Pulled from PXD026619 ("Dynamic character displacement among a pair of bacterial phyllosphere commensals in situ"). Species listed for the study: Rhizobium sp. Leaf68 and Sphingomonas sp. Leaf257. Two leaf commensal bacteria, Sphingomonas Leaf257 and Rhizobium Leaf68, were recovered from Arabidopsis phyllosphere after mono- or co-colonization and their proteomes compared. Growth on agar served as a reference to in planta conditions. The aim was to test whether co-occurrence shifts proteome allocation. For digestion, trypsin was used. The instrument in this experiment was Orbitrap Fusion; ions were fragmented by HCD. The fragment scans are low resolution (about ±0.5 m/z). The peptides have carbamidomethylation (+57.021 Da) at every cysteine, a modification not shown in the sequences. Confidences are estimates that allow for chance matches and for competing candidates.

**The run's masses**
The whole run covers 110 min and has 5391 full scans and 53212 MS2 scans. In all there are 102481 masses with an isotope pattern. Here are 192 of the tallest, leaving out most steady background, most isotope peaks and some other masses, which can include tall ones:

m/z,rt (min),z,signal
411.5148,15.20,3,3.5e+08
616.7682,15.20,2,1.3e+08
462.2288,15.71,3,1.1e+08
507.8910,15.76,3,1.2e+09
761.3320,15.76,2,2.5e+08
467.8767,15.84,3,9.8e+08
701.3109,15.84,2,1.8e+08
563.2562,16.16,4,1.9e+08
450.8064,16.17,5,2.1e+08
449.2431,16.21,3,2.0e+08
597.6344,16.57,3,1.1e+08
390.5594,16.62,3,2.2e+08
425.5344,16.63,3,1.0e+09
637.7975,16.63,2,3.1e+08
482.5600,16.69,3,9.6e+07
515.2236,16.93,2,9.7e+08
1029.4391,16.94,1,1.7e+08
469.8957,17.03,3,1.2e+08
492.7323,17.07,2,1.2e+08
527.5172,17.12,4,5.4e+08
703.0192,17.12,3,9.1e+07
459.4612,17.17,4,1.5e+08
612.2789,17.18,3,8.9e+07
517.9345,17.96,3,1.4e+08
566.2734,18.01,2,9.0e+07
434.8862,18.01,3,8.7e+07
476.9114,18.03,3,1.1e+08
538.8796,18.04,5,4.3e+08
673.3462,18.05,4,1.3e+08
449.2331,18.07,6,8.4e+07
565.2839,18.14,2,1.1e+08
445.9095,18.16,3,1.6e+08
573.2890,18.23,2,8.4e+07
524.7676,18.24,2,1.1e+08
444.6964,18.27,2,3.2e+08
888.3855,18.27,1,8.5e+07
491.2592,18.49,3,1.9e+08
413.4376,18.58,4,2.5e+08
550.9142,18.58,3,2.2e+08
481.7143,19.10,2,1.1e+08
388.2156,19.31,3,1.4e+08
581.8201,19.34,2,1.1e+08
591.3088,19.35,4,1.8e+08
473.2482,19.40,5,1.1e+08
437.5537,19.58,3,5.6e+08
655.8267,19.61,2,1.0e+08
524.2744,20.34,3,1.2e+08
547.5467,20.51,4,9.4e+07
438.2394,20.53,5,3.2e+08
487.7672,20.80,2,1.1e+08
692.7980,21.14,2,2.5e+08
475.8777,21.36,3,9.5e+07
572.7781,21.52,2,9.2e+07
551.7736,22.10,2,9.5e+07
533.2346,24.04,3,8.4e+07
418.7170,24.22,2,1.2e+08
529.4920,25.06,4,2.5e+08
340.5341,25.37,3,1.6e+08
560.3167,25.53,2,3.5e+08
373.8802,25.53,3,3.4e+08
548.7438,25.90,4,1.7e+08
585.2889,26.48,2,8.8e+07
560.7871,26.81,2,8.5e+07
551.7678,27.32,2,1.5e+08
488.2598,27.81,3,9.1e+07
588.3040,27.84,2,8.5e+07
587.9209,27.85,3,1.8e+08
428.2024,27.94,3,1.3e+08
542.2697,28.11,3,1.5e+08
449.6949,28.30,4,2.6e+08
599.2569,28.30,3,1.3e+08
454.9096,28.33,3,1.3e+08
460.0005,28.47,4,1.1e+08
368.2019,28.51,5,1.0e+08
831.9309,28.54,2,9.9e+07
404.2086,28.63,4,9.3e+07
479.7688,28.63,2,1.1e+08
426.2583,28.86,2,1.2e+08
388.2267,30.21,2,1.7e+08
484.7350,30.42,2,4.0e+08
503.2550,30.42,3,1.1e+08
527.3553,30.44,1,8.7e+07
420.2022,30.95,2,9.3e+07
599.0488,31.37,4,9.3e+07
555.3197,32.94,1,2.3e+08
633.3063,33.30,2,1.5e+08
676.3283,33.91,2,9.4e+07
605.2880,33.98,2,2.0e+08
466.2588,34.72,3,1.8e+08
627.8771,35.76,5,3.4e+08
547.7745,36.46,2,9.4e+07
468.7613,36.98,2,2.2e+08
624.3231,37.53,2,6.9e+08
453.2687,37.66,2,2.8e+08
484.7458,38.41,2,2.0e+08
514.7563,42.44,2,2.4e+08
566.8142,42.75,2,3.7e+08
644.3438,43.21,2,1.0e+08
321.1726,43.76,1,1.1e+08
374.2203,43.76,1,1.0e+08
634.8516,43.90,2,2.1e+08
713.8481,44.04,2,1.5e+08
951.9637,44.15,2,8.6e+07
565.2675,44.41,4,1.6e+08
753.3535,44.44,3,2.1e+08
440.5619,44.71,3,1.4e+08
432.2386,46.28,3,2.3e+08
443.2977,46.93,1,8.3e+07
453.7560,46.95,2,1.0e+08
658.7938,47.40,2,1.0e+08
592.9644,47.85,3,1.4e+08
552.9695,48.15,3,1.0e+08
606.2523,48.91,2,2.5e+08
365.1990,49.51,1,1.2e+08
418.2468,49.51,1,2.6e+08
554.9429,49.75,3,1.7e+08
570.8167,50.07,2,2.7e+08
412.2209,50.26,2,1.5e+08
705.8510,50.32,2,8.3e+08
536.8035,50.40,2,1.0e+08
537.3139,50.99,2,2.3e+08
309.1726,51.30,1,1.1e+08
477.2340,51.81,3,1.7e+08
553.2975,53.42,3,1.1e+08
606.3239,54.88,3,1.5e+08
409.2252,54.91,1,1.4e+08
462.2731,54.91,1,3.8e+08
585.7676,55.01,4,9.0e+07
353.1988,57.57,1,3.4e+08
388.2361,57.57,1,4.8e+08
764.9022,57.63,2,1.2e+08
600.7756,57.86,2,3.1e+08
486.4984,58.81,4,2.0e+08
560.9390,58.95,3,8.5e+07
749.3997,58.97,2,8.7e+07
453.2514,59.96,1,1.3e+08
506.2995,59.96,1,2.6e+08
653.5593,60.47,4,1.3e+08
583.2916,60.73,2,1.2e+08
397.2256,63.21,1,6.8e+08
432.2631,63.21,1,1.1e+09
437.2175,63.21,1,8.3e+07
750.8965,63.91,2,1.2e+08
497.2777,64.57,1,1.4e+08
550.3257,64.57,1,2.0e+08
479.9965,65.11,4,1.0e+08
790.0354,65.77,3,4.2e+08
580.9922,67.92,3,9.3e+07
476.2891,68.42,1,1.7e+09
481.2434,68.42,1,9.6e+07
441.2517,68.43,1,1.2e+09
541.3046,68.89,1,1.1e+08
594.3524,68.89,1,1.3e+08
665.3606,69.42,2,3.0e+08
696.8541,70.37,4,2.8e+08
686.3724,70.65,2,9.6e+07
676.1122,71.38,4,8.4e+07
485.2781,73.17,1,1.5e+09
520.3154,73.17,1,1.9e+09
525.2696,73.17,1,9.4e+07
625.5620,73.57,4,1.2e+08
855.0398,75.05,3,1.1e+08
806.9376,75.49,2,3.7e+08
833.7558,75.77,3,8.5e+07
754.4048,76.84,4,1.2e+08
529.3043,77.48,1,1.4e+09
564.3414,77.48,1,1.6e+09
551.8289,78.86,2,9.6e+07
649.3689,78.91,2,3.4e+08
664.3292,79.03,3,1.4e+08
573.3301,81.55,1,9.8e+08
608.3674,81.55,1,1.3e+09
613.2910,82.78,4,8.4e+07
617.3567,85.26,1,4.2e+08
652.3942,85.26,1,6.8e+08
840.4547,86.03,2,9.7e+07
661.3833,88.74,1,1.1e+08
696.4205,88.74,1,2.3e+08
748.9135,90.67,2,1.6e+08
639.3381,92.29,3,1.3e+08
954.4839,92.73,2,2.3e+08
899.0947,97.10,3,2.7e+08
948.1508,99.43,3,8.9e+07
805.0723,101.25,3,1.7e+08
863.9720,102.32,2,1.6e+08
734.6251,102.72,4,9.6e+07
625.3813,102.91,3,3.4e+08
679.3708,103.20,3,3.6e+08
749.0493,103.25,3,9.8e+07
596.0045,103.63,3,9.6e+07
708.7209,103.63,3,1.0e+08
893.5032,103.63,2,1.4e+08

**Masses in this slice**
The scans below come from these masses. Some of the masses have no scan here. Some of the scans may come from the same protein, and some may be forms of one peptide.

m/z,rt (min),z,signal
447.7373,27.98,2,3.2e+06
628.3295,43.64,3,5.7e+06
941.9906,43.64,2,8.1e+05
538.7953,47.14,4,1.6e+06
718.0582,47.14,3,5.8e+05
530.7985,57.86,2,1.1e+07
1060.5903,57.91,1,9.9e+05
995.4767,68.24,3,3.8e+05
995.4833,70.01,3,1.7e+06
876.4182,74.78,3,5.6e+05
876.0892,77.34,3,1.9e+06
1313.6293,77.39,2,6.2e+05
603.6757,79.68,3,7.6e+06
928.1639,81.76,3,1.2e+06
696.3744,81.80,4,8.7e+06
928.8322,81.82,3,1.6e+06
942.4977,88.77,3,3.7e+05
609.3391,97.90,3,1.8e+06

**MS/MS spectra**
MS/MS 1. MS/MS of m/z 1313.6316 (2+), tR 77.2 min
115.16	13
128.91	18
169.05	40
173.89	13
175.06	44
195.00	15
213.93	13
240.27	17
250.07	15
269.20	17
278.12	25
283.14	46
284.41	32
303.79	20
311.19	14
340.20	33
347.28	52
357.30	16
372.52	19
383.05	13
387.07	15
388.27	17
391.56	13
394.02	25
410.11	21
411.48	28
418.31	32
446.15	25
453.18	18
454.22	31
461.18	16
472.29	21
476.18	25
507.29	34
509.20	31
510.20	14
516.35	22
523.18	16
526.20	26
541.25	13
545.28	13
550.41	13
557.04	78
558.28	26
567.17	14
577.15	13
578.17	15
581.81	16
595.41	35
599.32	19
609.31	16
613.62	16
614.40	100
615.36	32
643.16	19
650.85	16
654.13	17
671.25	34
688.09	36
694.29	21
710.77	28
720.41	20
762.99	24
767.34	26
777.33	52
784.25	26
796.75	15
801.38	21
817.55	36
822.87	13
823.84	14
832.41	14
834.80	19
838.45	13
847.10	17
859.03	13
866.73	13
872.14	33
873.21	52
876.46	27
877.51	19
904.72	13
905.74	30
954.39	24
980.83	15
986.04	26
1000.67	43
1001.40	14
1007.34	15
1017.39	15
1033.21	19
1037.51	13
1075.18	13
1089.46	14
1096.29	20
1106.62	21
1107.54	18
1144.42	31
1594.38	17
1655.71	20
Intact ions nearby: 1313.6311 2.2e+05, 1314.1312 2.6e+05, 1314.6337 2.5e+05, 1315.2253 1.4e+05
Sequence: YNPANGALAVEADAYSNQYGPITAR
Match probability: 0.99
Also possible: -
Explained peaks:
| m/z | ion |
|---|---|
| 175.06 | y1 |
| 250.07 | a2 |
| 278.12 | b2 |
| 347.28 | y3 |
| 446.15 | b4 |
| 557.04 | y5 |
| 599.32 | b6-H2O |
| 614.40 | y6 |
| 615.36 | y6 iso1 |
| 671.25 | b7-NH3 or y12^2 |
| 688.09 | b7 |
| 777.33 | y7 |
| 784.25 | b8-NH3 |
| 801.38 | b8 |
| 872.14 | b9 |
| 954.39 | b10-NH3 |
| 1001.40 | y9-H2O |
| 1089.46 | y10-NH3 |
| 1106.62 | y10 |
| 1107.54 | y10 iso1 |
| 1655.71 | y15 |

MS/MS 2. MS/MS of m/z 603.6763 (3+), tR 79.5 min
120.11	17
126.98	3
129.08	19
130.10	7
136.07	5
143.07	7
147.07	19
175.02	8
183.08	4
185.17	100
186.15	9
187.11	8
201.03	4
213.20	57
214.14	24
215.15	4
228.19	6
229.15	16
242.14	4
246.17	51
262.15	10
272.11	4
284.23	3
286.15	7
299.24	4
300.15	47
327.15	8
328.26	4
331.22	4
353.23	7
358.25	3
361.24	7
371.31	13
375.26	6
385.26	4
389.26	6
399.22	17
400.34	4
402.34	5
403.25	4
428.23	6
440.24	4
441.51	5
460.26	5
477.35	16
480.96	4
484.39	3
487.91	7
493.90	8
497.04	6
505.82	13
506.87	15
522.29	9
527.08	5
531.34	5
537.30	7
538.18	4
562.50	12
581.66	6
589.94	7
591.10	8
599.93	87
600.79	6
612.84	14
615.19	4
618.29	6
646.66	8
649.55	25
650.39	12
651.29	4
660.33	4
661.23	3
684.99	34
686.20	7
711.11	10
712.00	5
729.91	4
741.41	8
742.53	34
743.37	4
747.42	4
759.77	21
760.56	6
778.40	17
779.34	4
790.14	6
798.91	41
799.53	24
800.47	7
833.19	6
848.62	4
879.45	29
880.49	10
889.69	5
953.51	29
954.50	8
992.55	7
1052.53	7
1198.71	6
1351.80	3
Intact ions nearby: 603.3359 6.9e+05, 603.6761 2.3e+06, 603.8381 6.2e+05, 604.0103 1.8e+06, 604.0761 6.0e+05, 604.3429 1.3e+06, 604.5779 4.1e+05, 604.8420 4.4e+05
Sequence: LVLDAVPDADRLAVDVK
Match probability: 0.99
Also possible: -
Explained peaks:
| m/z | ion |
|---|---|
| 129.08 | y1-H2O |
| 147.07 | y1 |
| 185.17 | a2 |
| 213.20 | b2 |
| 228.19 | y2-H2O |
| 229.15 | y2-NH3 |
| 246.17 | y2 |
| 361.24 | y3 |
| 460.26 | y4 |
| 493.90 | y9^2 |
| 531.34 | y5 |
| 591.10 | y11-H2O^2 |
| 599.93 | y11^2 |
| 649.55 | y12^2 |
| 684.99 | y13^2 |
| 742.53 | y14^2 |
| 798.91 | y15^2 |
| 848.62 | y16^2 |
| 1198.71 | y11 |

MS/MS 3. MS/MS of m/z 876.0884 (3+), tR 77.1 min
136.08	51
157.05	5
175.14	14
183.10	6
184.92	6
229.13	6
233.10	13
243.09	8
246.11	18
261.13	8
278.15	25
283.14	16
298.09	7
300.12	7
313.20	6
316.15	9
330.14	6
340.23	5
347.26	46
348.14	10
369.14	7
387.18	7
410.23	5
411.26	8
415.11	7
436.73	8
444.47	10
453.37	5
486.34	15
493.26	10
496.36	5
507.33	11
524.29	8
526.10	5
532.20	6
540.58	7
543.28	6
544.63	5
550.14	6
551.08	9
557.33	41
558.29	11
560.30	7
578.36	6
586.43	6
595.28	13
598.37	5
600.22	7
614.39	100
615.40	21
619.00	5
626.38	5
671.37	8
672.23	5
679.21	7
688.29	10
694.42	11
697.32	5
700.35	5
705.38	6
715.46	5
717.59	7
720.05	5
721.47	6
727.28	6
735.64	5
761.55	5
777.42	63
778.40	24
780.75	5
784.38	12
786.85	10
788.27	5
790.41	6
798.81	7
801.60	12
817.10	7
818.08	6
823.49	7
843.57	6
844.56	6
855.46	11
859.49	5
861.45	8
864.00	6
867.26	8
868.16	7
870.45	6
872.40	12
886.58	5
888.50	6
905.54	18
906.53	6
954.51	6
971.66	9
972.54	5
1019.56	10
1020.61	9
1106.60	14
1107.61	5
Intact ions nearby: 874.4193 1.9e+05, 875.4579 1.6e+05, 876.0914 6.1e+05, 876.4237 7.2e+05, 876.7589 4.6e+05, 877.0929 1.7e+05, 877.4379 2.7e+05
The same neutral mass as scan 1, in a different charge state and at about the same time. Recurring here: that scan's b7, b9, y1, y3, y5, y6, y7 and y10.
Sequence: YNPANGALAVEADAYSNQYGPITAR
Match probability: 0.99
Also possible: -
Explained peaks:
| m/z | ion |
|---|---|
| 136.08 | immonium Y |
| 175.14 | y1 |
| 229.13 | y2-NH3 |
| 246.11 | y2 |
| 261.13 | b2-NH3 |
| 278.15 | b2 |
| 347.26 | y3 |
| 486.34 | b10^2 |
| 543.28 | b5-NH3 |
| 557.33 | y5 |
| 558.29 | y5 iso1 |
| 560.30 | b5 |
| 600.22 | b6-NH3 |
| 614.39 | y6 |
| 615.40 | y6 iso1 |
| 688.29 | b7 |
| 777.42 | y7 |
| 778.40 | y7 iso1 |
| 784.38 | b8-NH3 |
| 855.46 | b9-NH3 |
| 861.45 | b17^2 |
| 872.40 | b9 |
| 888.50 | y8-NH3 |
| 905.54 | y8 |
| 906.53 | y8 iso1 |
| 954.51 | b10-NH3 |
| 971.66 | b10 |
| 972.54 | b10 iso1 |
| 1019.56 | y9 |
| 1106.60 | y10 |
| 1107.61 | y10 iso1 |

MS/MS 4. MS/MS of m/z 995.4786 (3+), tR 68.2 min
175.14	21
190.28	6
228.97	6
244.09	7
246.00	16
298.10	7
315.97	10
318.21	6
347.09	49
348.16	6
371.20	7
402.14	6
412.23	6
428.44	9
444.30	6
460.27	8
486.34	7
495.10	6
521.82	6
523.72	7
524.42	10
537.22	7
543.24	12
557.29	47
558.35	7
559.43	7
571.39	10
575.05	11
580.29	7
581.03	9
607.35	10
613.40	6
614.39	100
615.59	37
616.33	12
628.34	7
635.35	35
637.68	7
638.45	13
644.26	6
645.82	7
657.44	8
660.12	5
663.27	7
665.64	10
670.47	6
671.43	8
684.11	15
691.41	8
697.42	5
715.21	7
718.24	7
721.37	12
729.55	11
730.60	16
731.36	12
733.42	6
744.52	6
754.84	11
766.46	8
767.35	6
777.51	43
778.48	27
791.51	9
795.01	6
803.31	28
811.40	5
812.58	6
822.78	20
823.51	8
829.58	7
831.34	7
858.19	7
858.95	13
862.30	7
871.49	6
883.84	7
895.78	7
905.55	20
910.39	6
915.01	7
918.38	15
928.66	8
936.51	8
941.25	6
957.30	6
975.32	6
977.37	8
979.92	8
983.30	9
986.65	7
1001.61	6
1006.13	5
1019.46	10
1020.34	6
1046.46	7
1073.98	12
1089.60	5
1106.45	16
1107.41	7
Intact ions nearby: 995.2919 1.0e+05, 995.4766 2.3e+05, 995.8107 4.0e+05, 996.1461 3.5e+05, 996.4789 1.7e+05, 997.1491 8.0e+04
Against scan 1, the neutral mass is about 358.17 Da heavier. Shared peaks include scan 1's y1, y3, y5, y6, y7 and y10. Shifted by that mass: that scan's b7 to 1046.46 (b11 here).
Sequence: GSGRYNPAN(+0.98)GALAVEADAYSNQYGPITAR
Match probability: 0.98
Also possible: -
Explained peaks:
| m/z | ion |
|---|---|
| 175.14 | y1 |
| 246.00 | y2 |
| 347.09 | y3 |
| 460.27 | y4 |
| 557.29 | y5 |
| 558.35 | y5 iso1 |
| 614.39 | y6 |
| 635.35 | b6 |
| 665.64 | b14^2 |
| 754.84 | y14-H2O^2 |
| 777.51 | y7 |
| 778.48 | y7 iso1 |
| 803.31 | b8 |
| 822.78 | b17^2 |
| 905.55 | y8 |
| 918.38 | b9 |
| 928.66 | y26^3 |
| 975.32 | b10 |
| 983.30 | b20^2 |
| 1019.46 | y9 |
| 1020.34 | y9 iso1 |
| 1046.46 | b11 |
| 1106.45 | y10 |
| 1107.41 | y10 iso1 |

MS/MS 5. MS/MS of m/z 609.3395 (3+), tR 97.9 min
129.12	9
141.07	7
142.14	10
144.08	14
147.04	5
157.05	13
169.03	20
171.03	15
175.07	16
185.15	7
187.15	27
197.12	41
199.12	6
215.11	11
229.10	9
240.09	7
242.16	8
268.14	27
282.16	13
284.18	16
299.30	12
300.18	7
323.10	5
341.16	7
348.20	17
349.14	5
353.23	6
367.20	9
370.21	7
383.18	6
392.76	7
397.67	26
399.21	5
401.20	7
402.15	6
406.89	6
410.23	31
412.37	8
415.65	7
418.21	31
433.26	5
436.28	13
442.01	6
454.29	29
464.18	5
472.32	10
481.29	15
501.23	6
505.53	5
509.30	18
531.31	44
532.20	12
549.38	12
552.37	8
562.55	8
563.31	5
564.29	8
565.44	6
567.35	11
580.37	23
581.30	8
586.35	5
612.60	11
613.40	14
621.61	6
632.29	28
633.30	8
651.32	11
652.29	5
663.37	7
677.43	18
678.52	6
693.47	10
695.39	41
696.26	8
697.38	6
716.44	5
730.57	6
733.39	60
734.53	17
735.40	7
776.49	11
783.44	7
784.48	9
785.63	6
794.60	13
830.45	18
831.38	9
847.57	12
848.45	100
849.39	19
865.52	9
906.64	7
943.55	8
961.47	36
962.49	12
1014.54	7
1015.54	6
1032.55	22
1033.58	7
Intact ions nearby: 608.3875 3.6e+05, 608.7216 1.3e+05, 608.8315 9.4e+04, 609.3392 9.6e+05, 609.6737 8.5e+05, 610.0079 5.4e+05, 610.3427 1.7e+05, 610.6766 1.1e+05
Sequence: LTAPALQVAIDTTLNER
Match probability: 0.99
Also possible: -
Explained peaks:
| m/z | ion |
|---|---|
| 175.07 | y1 |
| 187.15 | a2 |
| 197.12 | b2-H2O |
| 215.11 | b2 |
| 268.14 | b3-H2O |
| 367.20 | y6^2 |
| 383.18 | b4 |
| 397.67 | b8^2 |
| 401.20 | y3-NH3 |
| 418.21 | y3 |
| 433.26 | b9^2 |
| 436.28 | b5-H2O |
| 454.29 | b5 |
| 531.31 | y4 |
| 532.20 | y4 iso1 |
| 549.38 | b6-H2O |
| 567.35 | b6 |
| 632.29 | y5 |
| 633.30 | y5 iso1 |
| 677.43 | b7-H2O |
| 678.52 | b7-H2O iso1 |
| 695.39 | b7 |
| 696.26 | b7 iso1 |
| 733.39 | y6 |
| 734.53 | y6 iso1 |
| 776.49 | b8-H2O |
| 794.60 | b8 |
| 830.45 | y7-H2O |
| 848.45 | y7 |
| 849.39 | y7 iso1 |
| 865.52 | b9 |
| 961.47 | y8 |
| 962.49 | y8 iso1 |
| 1014.54 | y9-H2O |
| 1032.55 | y9 |
| 1033.58 | y9 iso1 |

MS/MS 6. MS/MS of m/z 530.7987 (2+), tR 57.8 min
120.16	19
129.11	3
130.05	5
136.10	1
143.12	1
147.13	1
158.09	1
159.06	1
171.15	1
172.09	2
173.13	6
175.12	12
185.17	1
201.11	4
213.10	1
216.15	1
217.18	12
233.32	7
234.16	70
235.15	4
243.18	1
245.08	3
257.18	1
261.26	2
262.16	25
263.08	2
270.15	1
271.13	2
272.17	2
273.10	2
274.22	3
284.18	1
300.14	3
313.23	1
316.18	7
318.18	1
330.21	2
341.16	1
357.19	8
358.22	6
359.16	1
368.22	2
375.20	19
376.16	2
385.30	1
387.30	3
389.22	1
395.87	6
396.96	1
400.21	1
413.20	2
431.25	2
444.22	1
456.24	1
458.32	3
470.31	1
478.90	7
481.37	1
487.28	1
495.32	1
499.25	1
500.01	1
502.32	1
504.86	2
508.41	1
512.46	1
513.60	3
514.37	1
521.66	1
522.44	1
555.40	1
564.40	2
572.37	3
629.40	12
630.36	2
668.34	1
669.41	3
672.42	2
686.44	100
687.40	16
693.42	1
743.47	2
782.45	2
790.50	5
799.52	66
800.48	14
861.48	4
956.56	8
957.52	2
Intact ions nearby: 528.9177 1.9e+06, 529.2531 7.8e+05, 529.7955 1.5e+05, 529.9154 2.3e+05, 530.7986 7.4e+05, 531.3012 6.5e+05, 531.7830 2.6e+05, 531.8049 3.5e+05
Sequence: NFLGGNAIVR
Match probability: 0.99
Also possible: -
Explained peaks:
| m/z | ion |
|---|---|
| 120.16 | immonium F |
| 175.12 | y1 |
| 234.16 | a2 |
| 245.08 | b2-NH3 |
| 262.16 | b2 |
| 274.22 | y2 |
| 357.19 | b3-H2O |
| 375.20 | b3 |
| 376.16 | b3 iso1 |
| 387.30 | y3 |
| 458.32 | y4 |
| 572.37 | y5 |
| 629.40 | y6 |
| 630.36 | y6 iso1 |
| 669.41 | y7-NH3 |
| 686.44 | y7 |
| 687.40 | y7 iso1 |
| 799.52 | y8 |
| 800.48 | y8 iso1 |

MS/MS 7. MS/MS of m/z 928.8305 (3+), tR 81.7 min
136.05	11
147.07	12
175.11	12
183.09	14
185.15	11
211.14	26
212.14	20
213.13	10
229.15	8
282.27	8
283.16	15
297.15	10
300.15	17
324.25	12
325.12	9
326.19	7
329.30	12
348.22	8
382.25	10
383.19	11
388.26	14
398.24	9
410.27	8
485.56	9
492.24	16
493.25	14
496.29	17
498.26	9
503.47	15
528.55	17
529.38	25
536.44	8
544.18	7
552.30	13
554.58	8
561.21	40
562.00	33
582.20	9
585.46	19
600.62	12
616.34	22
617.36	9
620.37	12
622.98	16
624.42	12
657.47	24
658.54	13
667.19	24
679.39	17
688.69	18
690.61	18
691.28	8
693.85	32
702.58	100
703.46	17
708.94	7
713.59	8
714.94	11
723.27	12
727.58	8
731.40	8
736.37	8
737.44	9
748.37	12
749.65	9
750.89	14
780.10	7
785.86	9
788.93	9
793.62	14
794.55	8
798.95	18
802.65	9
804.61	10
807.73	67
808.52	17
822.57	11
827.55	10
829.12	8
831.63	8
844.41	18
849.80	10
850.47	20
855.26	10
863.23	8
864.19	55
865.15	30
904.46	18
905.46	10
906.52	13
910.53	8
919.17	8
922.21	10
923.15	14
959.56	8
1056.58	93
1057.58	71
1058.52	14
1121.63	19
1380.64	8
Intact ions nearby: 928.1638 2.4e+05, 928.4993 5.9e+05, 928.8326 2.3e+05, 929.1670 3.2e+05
Sequence: RPELKPTPSDPNAPLLPDLDIDVNR as its M+2 isotope
Match probability: 0.98
Also possible: -
Explained peaks:
| m/z | ion |
|---|---|
| 175.11 | y1 |
| 383.19 | b3 |
| 388.26 | y3 |
| 496.29 | b4 |
| 561.21 | b10^2 |
| 585.46 | y10^2 |
| 616.34 | y5 |
| 617.36 | y5 iso1 |
| 624.42 | b5 |
| 690.61 | y12^2 |
| 693.85 | b13-H2O^2 or b13-NH3^2 |
| 702.58 | b13^2 |
| 731.40 | y6 |
| 750.89 | b14^2 |
| 807.73 | b15^2 |
| 822.57 | b7 or y15-H2O^2 |
| 831.63 | y15^2 |
| 844.41 | y7 |
| 864.19 | b16^2 |
| 922.21 | p-H2O^3 |
| 959.56 | y8 |
| 1056.58 | y9 |
| 1057.58 | y9 iso1 |
| 1121.63 | b10 |

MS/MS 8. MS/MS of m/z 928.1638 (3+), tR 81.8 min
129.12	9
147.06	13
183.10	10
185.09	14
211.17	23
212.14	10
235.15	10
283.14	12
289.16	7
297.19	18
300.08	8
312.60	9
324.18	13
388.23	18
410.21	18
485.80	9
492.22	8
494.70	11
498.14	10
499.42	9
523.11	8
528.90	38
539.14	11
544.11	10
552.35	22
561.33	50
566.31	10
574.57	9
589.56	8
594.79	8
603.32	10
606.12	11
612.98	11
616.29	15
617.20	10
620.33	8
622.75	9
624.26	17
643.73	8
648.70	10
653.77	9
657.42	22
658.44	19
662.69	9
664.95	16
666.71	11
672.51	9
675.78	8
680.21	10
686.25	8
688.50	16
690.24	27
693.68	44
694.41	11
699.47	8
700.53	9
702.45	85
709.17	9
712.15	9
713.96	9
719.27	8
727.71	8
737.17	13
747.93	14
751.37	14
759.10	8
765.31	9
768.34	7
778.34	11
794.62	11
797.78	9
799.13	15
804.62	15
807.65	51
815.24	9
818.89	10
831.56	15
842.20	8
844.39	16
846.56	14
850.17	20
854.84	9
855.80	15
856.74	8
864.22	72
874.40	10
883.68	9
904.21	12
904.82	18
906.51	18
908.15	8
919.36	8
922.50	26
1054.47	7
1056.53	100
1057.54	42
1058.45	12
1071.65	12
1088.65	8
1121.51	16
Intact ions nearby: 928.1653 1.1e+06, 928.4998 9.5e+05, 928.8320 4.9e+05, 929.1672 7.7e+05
Sequence: RPELKPTPSDPNAPLLPDLDIDVNR
Match probability: 0.99
Also possible: -
Explained peaks:
| m/z | ion |
|---|---|
| 289.16 | y2 |
| 312.60 | b5^2 |
| 388.23 | y3 |
| 528.90 | y9^2 |
| 561.33 | b10^2 |
| 616.29 | y5 |
| 624.26 | b5 |
| 666.71 | b12^2 |
| 690.24 | y12^2 |
| 702.45 | b13^2 |
| 807.65 | b15^2 |
| 831.56 | y15^2 |
| 844.39 | y7 |
| 864.22 | b16^2 |
| 919.36 | b8 |
| 1056.53 | y9 |
| 1057.54 | y9 iso1 |
| 1121.51 | b10 |

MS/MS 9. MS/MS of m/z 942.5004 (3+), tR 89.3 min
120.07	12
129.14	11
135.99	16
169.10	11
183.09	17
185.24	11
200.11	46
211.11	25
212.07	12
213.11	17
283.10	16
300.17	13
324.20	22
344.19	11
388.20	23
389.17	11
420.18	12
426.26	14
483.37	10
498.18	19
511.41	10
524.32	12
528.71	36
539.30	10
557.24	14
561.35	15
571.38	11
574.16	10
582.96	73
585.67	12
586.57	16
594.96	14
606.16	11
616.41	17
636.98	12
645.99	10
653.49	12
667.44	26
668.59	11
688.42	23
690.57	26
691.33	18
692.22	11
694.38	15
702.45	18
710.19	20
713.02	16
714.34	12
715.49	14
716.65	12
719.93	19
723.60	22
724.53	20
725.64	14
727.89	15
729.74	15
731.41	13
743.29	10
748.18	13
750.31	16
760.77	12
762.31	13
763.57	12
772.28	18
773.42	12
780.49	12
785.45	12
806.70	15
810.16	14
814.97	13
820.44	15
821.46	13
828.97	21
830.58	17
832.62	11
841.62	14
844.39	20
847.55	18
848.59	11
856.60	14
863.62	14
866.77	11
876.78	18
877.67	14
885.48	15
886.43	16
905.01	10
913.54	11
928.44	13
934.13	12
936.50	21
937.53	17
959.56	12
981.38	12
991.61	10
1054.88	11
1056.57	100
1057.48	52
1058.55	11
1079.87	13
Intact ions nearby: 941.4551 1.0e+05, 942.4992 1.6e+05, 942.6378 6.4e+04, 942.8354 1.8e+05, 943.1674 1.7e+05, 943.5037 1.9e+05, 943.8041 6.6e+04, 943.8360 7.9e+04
Compared with scan 8, the neutral mass is about 43.01 Da heavier. Recurring here: that scan's y3, y5, y7, y9, y9^2 and y12^2. Shifted by that mass, divided by the ion's charge: scan 8's b5 to 667.44, b10^2 to 582.96, b12^2 to 688.42, b15^2 to 828.97, b16^2 to 885.48.
Sequence: (+43.01)-RPELKPTPSDPNAPLLPDLDIDVNR
Match probability: 0.80
Also possible: something else, 0.20
Explained peaks:
| m/z | ion |
|---|---|
| 200.11 | b1 |
| 388.20 | y3 |
| 426.26 | b3 |
| 528.71 | y9^2 |
| 539.30 | b4 |
| 582.96 | b10^2 |
| 616.41 | y5 |
| 667.44 | b5 |
| 668.59 | b5 iso1 |
| 688.42 | b12^2 |
| 690.57 | y12^2 |
| 714.34 | y6-NH3 |
| 731.41 | y6 |
| 828.97 | b15^2 |
| 844.39 | y7 |
| 885.48 | b16^2 |
| 934.13 | b17^2 |
| 959.56 | y8 |
| 991.61 | b18^2 |
| 1056.57 | y9 |
| 1057.48 | y9 iso1 |

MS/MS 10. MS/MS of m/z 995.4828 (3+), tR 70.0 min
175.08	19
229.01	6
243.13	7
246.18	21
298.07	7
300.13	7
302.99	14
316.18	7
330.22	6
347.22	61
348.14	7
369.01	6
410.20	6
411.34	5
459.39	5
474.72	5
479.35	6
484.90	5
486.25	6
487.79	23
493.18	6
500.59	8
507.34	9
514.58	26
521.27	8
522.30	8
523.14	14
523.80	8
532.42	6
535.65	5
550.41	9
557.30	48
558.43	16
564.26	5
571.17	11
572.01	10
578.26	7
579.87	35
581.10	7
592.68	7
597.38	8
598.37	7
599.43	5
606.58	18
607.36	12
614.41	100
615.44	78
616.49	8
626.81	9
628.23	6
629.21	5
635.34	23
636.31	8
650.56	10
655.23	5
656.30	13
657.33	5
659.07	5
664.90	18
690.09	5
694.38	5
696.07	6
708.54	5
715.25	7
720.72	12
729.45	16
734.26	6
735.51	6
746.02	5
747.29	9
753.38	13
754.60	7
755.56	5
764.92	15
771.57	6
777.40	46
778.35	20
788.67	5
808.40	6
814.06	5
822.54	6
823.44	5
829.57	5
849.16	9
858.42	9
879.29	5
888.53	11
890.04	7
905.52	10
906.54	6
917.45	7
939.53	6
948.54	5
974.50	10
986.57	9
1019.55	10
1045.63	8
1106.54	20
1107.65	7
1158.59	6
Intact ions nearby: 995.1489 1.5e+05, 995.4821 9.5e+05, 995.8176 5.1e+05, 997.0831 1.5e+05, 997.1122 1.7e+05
Sequence: GSGRYNPANGALAVEADAYSNQYGPITAR as its M+1 isotope
Match probability: 0.99
Also possible: -
Explained peaks:
| m/z | ion |
|---|---|
| 175.08 | y1 |
| 246.18 | y2 |
| 347.22 | y3 |
| 487.79 | b10^2 |
| 521.27 | b5 |
| 557.30 | y5 |
| 558.43 | y5 iso1 |
| 579.87 | b12^2 |
| 597.38 | y6-NH3 |
| 614.41 | y6 |
| 635.34 | b6 |
| 636.31 | b6 iso1 |
| 656.30 | b14-NH3^2 or b14-H2O^2 |
| 664.90 | b14^2 |
| 729.45 | b15^2 |
| 764.92 | b16^2 |
| 777.40 | y7 |
| 778.35 | y7 iso1 |
| 822.54 | b17^2 |
| 888.53 | y8-NH3 |
| 905.52 | y8 |
| 906.54 | y8 iso1 |
| 917.45 | b9 |
| 939.53 | b19^2 |
| 974.50 | b10 |
| 1019.55 | y9 |
| 1045.63 | b11 |
| 1106.54 | y10 |
| 1107.65 | y10 iso1 |
| 1158.59 | b12 |

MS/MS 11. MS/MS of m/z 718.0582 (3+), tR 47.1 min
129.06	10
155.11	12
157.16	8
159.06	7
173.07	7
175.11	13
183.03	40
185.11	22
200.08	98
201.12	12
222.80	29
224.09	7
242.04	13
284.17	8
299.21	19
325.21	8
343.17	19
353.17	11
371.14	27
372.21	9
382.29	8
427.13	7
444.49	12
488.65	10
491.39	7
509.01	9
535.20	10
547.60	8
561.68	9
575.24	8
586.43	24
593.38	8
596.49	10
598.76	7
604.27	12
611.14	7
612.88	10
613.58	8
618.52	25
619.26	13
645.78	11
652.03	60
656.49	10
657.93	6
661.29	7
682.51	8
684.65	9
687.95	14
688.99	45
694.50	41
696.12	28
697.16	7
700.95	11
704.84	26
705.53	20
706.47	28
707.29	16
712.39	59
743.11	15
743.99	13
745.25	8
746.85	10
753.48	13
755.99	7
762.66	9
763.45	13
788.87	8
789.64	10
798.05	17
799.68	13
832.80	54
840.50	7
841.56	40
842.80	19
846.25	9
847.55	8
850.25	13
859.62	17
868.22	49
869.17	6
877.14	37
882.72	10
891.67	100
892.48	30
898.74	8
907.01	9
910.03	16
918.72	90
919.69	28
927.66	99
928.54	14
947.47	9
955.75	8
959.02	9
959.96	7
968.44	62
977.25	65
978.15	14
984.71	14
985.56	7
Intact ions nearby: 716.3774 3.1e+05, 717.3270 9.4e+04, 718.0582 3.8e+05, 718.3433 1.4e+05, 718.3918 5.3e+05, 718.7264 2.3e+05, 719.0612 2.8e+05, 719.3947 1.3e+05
Sequence: AQVTASADALRGPGIAGGDRLR
Match probability: 0.99
Also possible: -
Explained peaks:
| m/z | ion |
|---|---|
| 157.16 | y1-H2O |
| 175.11 | y1 |
| 183.03 | b2-NH3 |
| 200.08 | b2 |
| 299.21 | b3 |
| 382.29 | b4-H2O |
| 444.49 | y3 |
| 652.03 | y20^3 |
| 694.50 | y21^3 |
| 704.84 | b15^2 or y14^2 |
| 712.39 | p-H2O^3 |
| 762.66 | y15^2 |
| 840.50 | y8-NH3 |
| 841.56 | y17^2 |
| 877.14 | y18^2 |
| 927.66 | y19^2 |
| 977.25 | y20^2 |

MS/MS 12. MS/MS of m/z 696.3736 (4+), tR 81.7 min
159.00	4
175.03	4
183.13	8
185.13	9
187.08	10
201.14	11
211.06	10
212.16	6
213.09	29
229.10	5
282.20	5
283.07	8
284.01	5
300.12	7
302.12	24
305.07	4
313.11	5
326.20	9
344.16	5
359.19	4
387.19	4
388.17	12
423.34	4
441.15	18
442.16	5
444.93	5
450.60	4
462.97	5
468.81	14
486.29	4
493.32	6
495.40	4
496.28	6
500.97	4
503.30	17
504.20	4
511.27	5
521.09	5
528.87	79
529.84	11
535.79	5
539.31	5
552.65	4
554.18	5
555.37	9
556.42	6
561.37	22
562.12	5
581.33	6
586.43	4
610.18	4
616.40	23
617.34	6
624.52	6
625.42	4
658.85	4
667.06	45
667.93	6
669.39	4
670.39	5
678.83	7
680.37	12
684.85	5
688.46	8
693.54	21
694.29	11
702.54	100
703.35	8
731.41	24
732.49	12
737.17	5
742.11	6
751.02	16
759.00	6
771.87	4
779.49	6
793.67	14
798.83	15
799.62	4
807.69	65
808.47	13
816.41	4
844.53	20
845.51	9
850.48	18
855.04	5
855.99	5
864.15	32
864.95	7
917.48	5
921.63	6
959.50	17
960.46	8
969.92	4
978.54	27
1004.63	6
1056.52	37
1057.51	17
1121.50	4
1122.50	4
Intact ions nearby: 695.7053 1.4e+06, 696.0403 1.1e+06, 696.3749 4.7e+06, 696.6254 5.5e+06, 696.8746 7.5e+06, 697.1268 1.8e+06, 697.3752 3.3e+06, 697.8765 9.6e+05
The same neutral mass as scan 8, at another charge and at about the same time. Shared peaks include that scan's b13^2, b15^2, b16^2, y3, y5, y7, y9 and y9^2.
Sequence: RPELKPTPSDPNAPLLPDLDIDVNR
Match probability: 0.99
Also possible: -
Explained peaks:
| m/z | ion |
|---|---|
| 388.17 | y3 |
| 468.81 | b13^3 |
| 486.29 | y4-NH3 |
| 496.28 | b4 |
| 503.30 | y4 |
| 504.20 | y4 iso1 |
| 528.87 | y9^2 |
| 561.37 | b10^2 |
| 616.40 | y5 |
| 617.34 | y5 iso1 |
| 624.52 | b5 |
| 667.06 | b12^2 |
| 693.54 | b13-H2O^2 or a6 |
| 702.54 | b13^2 |
| 731.41 | y6 |
| 732.49 | y6 iso1 |
| 751.02 | b14^2 |
| 807.69 | b15^2 |
| 844.53 | y7 |
| 845.51 | y7 iso1 |
| 864.15 | b16^2 |
| 959.50 | y8 |
| 960.46 | y8 iso1 |
| 1056.52 | y9 |
| 1057.51 | y9 iso1 |

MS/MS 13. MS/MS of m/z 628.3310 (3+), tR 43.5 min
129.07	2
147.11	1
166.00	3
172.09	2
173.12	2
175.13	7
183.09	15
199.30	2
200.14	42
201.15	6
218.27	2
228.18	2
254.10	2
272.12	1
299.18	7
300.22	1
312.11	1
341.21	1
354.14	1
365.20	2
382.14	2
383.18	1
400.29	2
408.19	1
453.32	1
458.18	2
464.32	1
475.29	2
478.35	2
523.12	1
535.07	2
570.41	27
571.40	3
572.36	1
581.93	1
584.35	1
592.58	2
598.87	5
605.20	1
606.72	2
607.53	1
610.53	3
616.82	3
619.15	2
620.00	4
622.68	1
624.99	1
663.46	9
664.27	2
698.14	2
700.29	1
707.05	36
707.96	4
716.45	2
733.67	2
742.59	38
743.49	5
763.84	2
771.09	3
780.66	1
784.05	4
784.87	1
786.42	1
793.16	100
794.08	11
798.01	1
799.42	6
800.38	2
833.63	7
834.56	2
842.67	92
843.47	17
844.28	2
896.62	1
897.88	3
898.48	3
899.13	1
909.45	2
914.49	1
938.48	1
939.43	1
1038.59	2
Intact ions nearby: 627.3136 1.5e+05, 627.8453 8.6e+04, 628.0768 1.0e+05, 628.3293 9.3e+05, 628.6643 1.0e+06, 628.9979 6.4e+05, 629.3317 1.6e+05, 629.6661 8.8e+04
Against scan 11, the neutral mass is about 269.18 Da lighter. Shared peaks include scan 11's b2, b3 and y1. Moved by the same mass, divided by the ion's charge: scan 11's y17^2 to 707.05 (y15^2 here), y18^2 to 742.59 (y16^2 here), y19^2 to 793.16 (y17^2 here), y20^2 to 842.67 (y18^2 here).
Sequence: AQVTASADALRGPGIAGGDR
Match probability: 0.99
Also possible: -
Explained peaks:
| m/z | ion |
|---|---|
| 175.13 | y1 |
| 183.09 | b2-NH3 |
| 200.14 | b2 |
| 299.18 | b3 |
| 478.35 | y10^2 |
| 535.07 | y11^2 |
| 570.41 | y12^2 or y6-H2O |
| 620.00 | b13^2 |
| 663.46 | y14^2 |
| 707.05 | y15^2 |
| 742.59 | y16^2 |
| 784.05 | y17-H2O^2 |
| 793.16 | y17^2 |
| 799.42 | y9 |
| 800.38 | y9 iso1 |
| 833.63 | y18-H2O^2 |
| 842.67 | y18^2 |

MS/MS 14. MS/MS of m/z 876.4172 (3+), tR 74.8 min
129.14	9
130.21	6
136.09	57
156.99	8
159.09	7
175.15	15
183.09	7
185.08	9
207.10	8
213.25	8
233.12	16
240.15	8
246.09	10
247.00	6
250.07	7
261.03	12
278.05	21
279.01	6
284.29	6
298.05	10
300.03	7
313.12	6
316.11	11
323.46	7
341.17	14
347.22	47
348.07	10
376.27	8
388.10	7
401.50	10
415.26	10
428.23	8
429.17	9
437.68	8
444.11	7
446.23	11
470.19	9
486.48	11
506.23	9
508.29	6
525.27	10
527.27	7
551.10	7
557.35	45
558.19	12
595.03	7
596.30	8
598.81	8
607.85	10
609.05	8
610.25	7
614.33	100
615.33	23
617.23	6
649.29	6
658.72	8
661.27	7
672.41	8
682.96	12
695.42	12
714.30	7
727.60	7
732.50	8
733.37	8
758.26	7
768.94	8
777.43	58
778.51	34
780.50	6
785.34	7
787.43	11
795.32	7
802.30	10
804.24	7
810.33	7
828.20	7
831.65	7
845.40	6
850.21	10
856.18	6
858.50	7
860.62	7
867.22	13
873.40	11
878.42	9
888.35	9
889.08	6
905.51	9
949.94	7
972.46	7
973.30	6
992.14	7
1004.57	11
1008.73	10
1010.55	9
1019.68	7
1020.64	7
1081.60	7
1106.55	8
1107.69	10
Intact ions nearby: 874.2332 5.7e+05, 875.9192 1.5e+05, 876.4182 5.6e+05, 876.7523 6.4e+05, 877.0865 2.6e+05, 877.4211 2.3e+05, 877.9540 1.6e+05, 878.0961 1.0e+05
Relative to scan 1, the neutral mass is about 0.98 Da heavier. Recurring here: that scan's b2, b4, y1, y3, y5, y6, y7 and y10.
Sequence: YNPAN(+0.98)GALAVEADAYSNQYGPITAR
Match probability: 0.80
Also possible: something else, 0.20
Explained peaks:
| m/z | ion |
|---|---|
| 136.09 | immonium Y |
| 175.15 | y1 |
| 246.09 | y2 |
| 250.07 | a2 |
| 278.05 | b2 |
| 347.22 | y3 |
| 428.23 | b4-H2O |
| 429.17 | b4-NH3 |
| 446.23 | b4 |
| 557.35 | y5 |
| 558.19 | y5 iso1 |
| 614.33 | y6 |
| 615.33 | y6 iso1 |
| 777.43 | y7 |
| 778.51 | y7 iso1 |
| 785.34 | b8-NH3 |
| 802.30 | b8 |
| 873.40 | b9 |
| 878.42 | y16^2 |
| 905.51 | y8 |
| 972.46 | b10 |
| 1106.55 | y10 |

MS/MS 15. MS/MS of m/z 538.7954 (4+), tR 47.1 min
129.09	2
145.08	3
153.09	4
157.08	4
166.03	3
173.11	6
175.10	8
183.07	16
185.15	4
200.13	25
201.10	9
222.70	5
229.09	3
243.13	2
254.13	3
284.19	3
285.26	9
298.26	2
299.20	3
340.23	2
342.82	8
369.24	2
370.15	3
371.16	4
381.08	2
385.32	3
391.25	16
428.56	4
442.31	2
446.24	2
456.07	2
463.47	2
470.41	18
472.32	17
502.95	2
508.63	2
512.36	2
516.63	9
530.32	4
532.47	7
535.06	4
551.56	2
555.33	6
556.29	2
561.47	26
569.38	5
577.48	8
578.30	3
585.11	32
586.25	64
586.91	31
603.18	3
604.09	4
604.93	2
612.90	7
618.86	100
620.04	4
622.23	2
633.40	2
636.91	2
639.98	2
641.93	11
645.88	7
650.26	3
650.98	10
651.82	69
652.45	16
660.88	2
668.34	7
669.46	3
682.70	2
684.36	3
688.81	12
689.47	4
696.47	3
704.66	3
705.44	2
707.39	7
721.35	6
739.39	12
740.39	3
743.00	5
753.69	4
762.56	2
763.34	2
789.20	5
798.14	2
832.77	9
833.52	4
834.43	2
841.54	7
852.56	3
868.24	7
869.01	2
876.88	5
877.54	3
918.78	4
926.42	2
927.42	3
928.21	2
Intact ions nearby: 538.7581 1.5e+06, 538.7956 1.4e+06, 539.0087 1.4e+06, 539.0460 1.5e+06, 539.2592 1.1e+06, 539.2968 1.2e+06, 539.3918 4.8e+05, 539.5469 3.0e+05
Same neutral mass as scan 11, at another charge and at about the same time. Recurring here: scan 11's b2, b3, y1 and y20^3.
Sequence: AQVTASADALRGPGIAGGDRLR
Match probability: 0.99
Also possible: -
Explained peaks:
| m/z | ion |
|---|---|
| 175.10 | y1 |
| 183.07 | b2-NH3 |
| 200.13 | b2 |
| 299.20 | b3 |
| 470.41 | y14^3 |
| 561.47 | y17^3 |
| 585.11 | y18^3 |
| 618.86 | y19^3 |
| 651.82 | y20^3 |
| 832.77 | y17-H2O^2 or y17-NH3^2 |

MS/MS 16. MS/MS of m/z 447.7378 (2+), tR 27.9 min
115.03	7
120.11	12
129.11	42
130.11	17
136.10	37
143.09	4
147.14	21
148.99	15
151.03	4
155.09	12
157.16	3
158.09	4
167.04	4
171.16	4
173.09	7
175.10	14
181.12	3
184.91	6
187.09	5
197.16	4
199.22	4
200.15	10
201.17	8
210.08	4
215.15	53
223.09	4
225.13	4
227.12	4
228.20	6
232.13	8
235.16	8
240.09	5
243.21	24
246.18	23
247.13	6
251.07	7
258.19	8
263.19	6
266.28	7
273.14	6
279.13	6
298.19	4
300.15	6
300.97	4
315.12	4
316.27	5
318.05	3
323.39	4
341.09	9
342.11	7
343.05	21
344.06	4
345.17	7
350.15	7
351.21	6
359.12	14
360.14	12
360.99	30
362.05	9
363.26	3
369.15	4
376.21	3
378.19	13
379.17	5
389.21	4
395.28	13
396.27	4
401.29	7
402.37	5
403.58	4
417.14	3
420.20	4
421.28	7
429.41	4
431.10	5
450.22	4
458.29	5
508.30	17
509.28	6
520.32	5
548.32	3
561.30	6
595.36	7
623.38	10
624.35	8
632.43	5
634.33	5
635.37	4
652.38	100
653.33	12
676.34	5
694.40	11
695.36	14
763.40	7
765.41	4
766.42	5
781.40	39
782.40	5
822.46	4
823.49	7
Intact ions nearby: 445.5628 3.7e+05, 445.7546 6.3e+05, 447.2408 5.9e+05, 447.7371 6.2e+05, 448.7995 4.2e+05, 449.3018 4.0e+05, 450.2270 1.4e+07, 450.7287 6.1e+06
Sequence: IEGSLYGR
Match probability: 0.99
Also possible: -
Explained peaks:
| m/z | ion |
|---|---|
| 136.10 | immonium Y |
| 157.16 | y1-H2O |
| 158.09 | y1-NH3 |
| 175.10 | y1 |
| 215.15 | a2 |
| 225.13 | b2-H2O |
| 232.13 | y2 |
| 243.21 | b2 |
| 300.15 | b3 |
| 369.15 | b4-H2O |
| 378.19 | y3-NH3 |
| 379.17 | y3-NH3 iso1 |
| 395.28 | y3 |
| 396.27 | y3 iso1 |
| 508.30 | y4 |
| 509.28 | y4 iso1 |
| 595.36 | y5 |
| 634.33 | y6-H2O |
| 652.38 | y6 |
| 653.33 | y6 iso1 |
| 763.40 | y7-H2O |
| 781.40 | y7 |
| 782.40 | y7 iso1 |

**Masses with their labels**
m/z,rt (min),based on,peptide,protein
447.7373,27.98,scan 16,IEGSLYGR,a variant or close relative of Translocation/assembly module TamB domain-containing protein (A0ABU5LPZ6)
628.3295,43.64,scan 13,AQVTASADALRGPGIAGGDR,a variant or close relative of Translocation/assembly module TamB domain-containing protein (A0ABU5LPZ6)
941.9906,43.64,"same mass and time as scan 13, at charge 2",AQVTASADALRGPGIAGGDR,a variant or close relative of Translocation/assembly module TamB domain-containing protein (A0ABU5LPZ6)
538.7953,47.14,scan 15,AQVTASADALRGPGIAGGDRLR,a variant or close relative of Translocation/assembly module TamB domain-containing protein (A0ABU5LPZ6)
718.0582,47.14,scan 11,AQVTASADALRGPGIAGGDRLR,a variant or close relative of Translocation/assembly module TamB domain-containing protein (A0ABU5LPZ6)
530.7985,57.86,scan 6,NFLGGNAIVR,a variant or close relative of Translocation/assembly module TamB domain-containing protein (A0ABU5LPZ6)
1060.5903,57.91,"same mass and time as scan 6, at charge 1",NFLGGNAIVR,a variant or close relative of Translocation/assembly module TamB domain-containing protein (A0ABU5LPZ6)
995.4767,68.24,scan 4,GSGRYNPAN(+0.98)GALAVEADAYSNQYGPITAR,a variant or close relative of Translocation/assembly module TamB domain-containing protein (A0ABU5LPZ6)
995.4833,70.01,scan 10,GSGRYNPANGALAVEADAYSNQYGPITAR as its M+1 isotope,a variant or close relative of Translocation/assembly module TamB domain-containing protein (A0ABU5LPZ6)
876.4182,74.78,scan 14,YNPAN(+0.98)GALAVEADAYSNQYGPITAR (uncertain),"a variant or close relative of Translocation/assembly module TamB domain-containing protein (A0ABU5LPZ6), if the peptide is right"
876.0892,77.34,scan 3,YNPANGALAVEADAYSNQYGPITAR,a variant or close relative of Translocation/assembly module TamB domain-containing protein (A0ABU5LPZ6)
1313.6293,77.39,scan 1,YNPANGALAVEADAYSNQYGPITAR,a variant or close relative of Translocation/assembly module TamB domain-containing protein (A0ABU5LPZ6)
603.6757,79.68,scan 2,LVLDAVPDADRLAVDVK,a variant or close relative of Translocation/assembly module TamB domain-containing protein (A0ABU5LPZ6)
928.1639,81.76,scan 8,RPELKPTPSDPNAPLLPDLDIDVNR,a variant or close relative of Translocation/assembly module TamB domain-containing protein (A0ABU5LPZ6)
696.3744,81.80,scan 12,RPELKPTPSDPNAPLLPDLDIDVNR,a variant or close relative of Translocation/assembly module TamB domain-containing protein (A0ABU5LPZ6)
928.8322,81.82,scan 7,RPELKPTPSDPNAPLLPDLDIDVNR as its M+2 isotope,a variant or close relative of Translocation/assembly module TamB domain-containing protein (A0ABU5LPZ6)
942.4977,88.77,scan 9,(+43.01)-RPELKPTPSDPNAPLLPDLDIDVNR (uncertain),"a variant or close relative of Translocation/assembly module TamB domain-containing protein (A0ABU5LPZ6), if the peptide is right"
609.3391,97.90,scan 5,LTAPALQVAIDTTLNER,a variant or close relative of Translocation/assembly module TamB domain-containing protein (A0ABU5LPZ6)

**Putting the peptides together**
- Scans 1, 2, 3, 4, 5, 6, 7, 8, 10, 11, 12, 13, 15 and 16: 9 peptides of Translocation/assembly module TamB domain-containing protein (N4G62_08225, A0ABU5LPZ6, Sphingomonas sanguinis) or of its close relatives. Scans 9 and 14 may belong here too.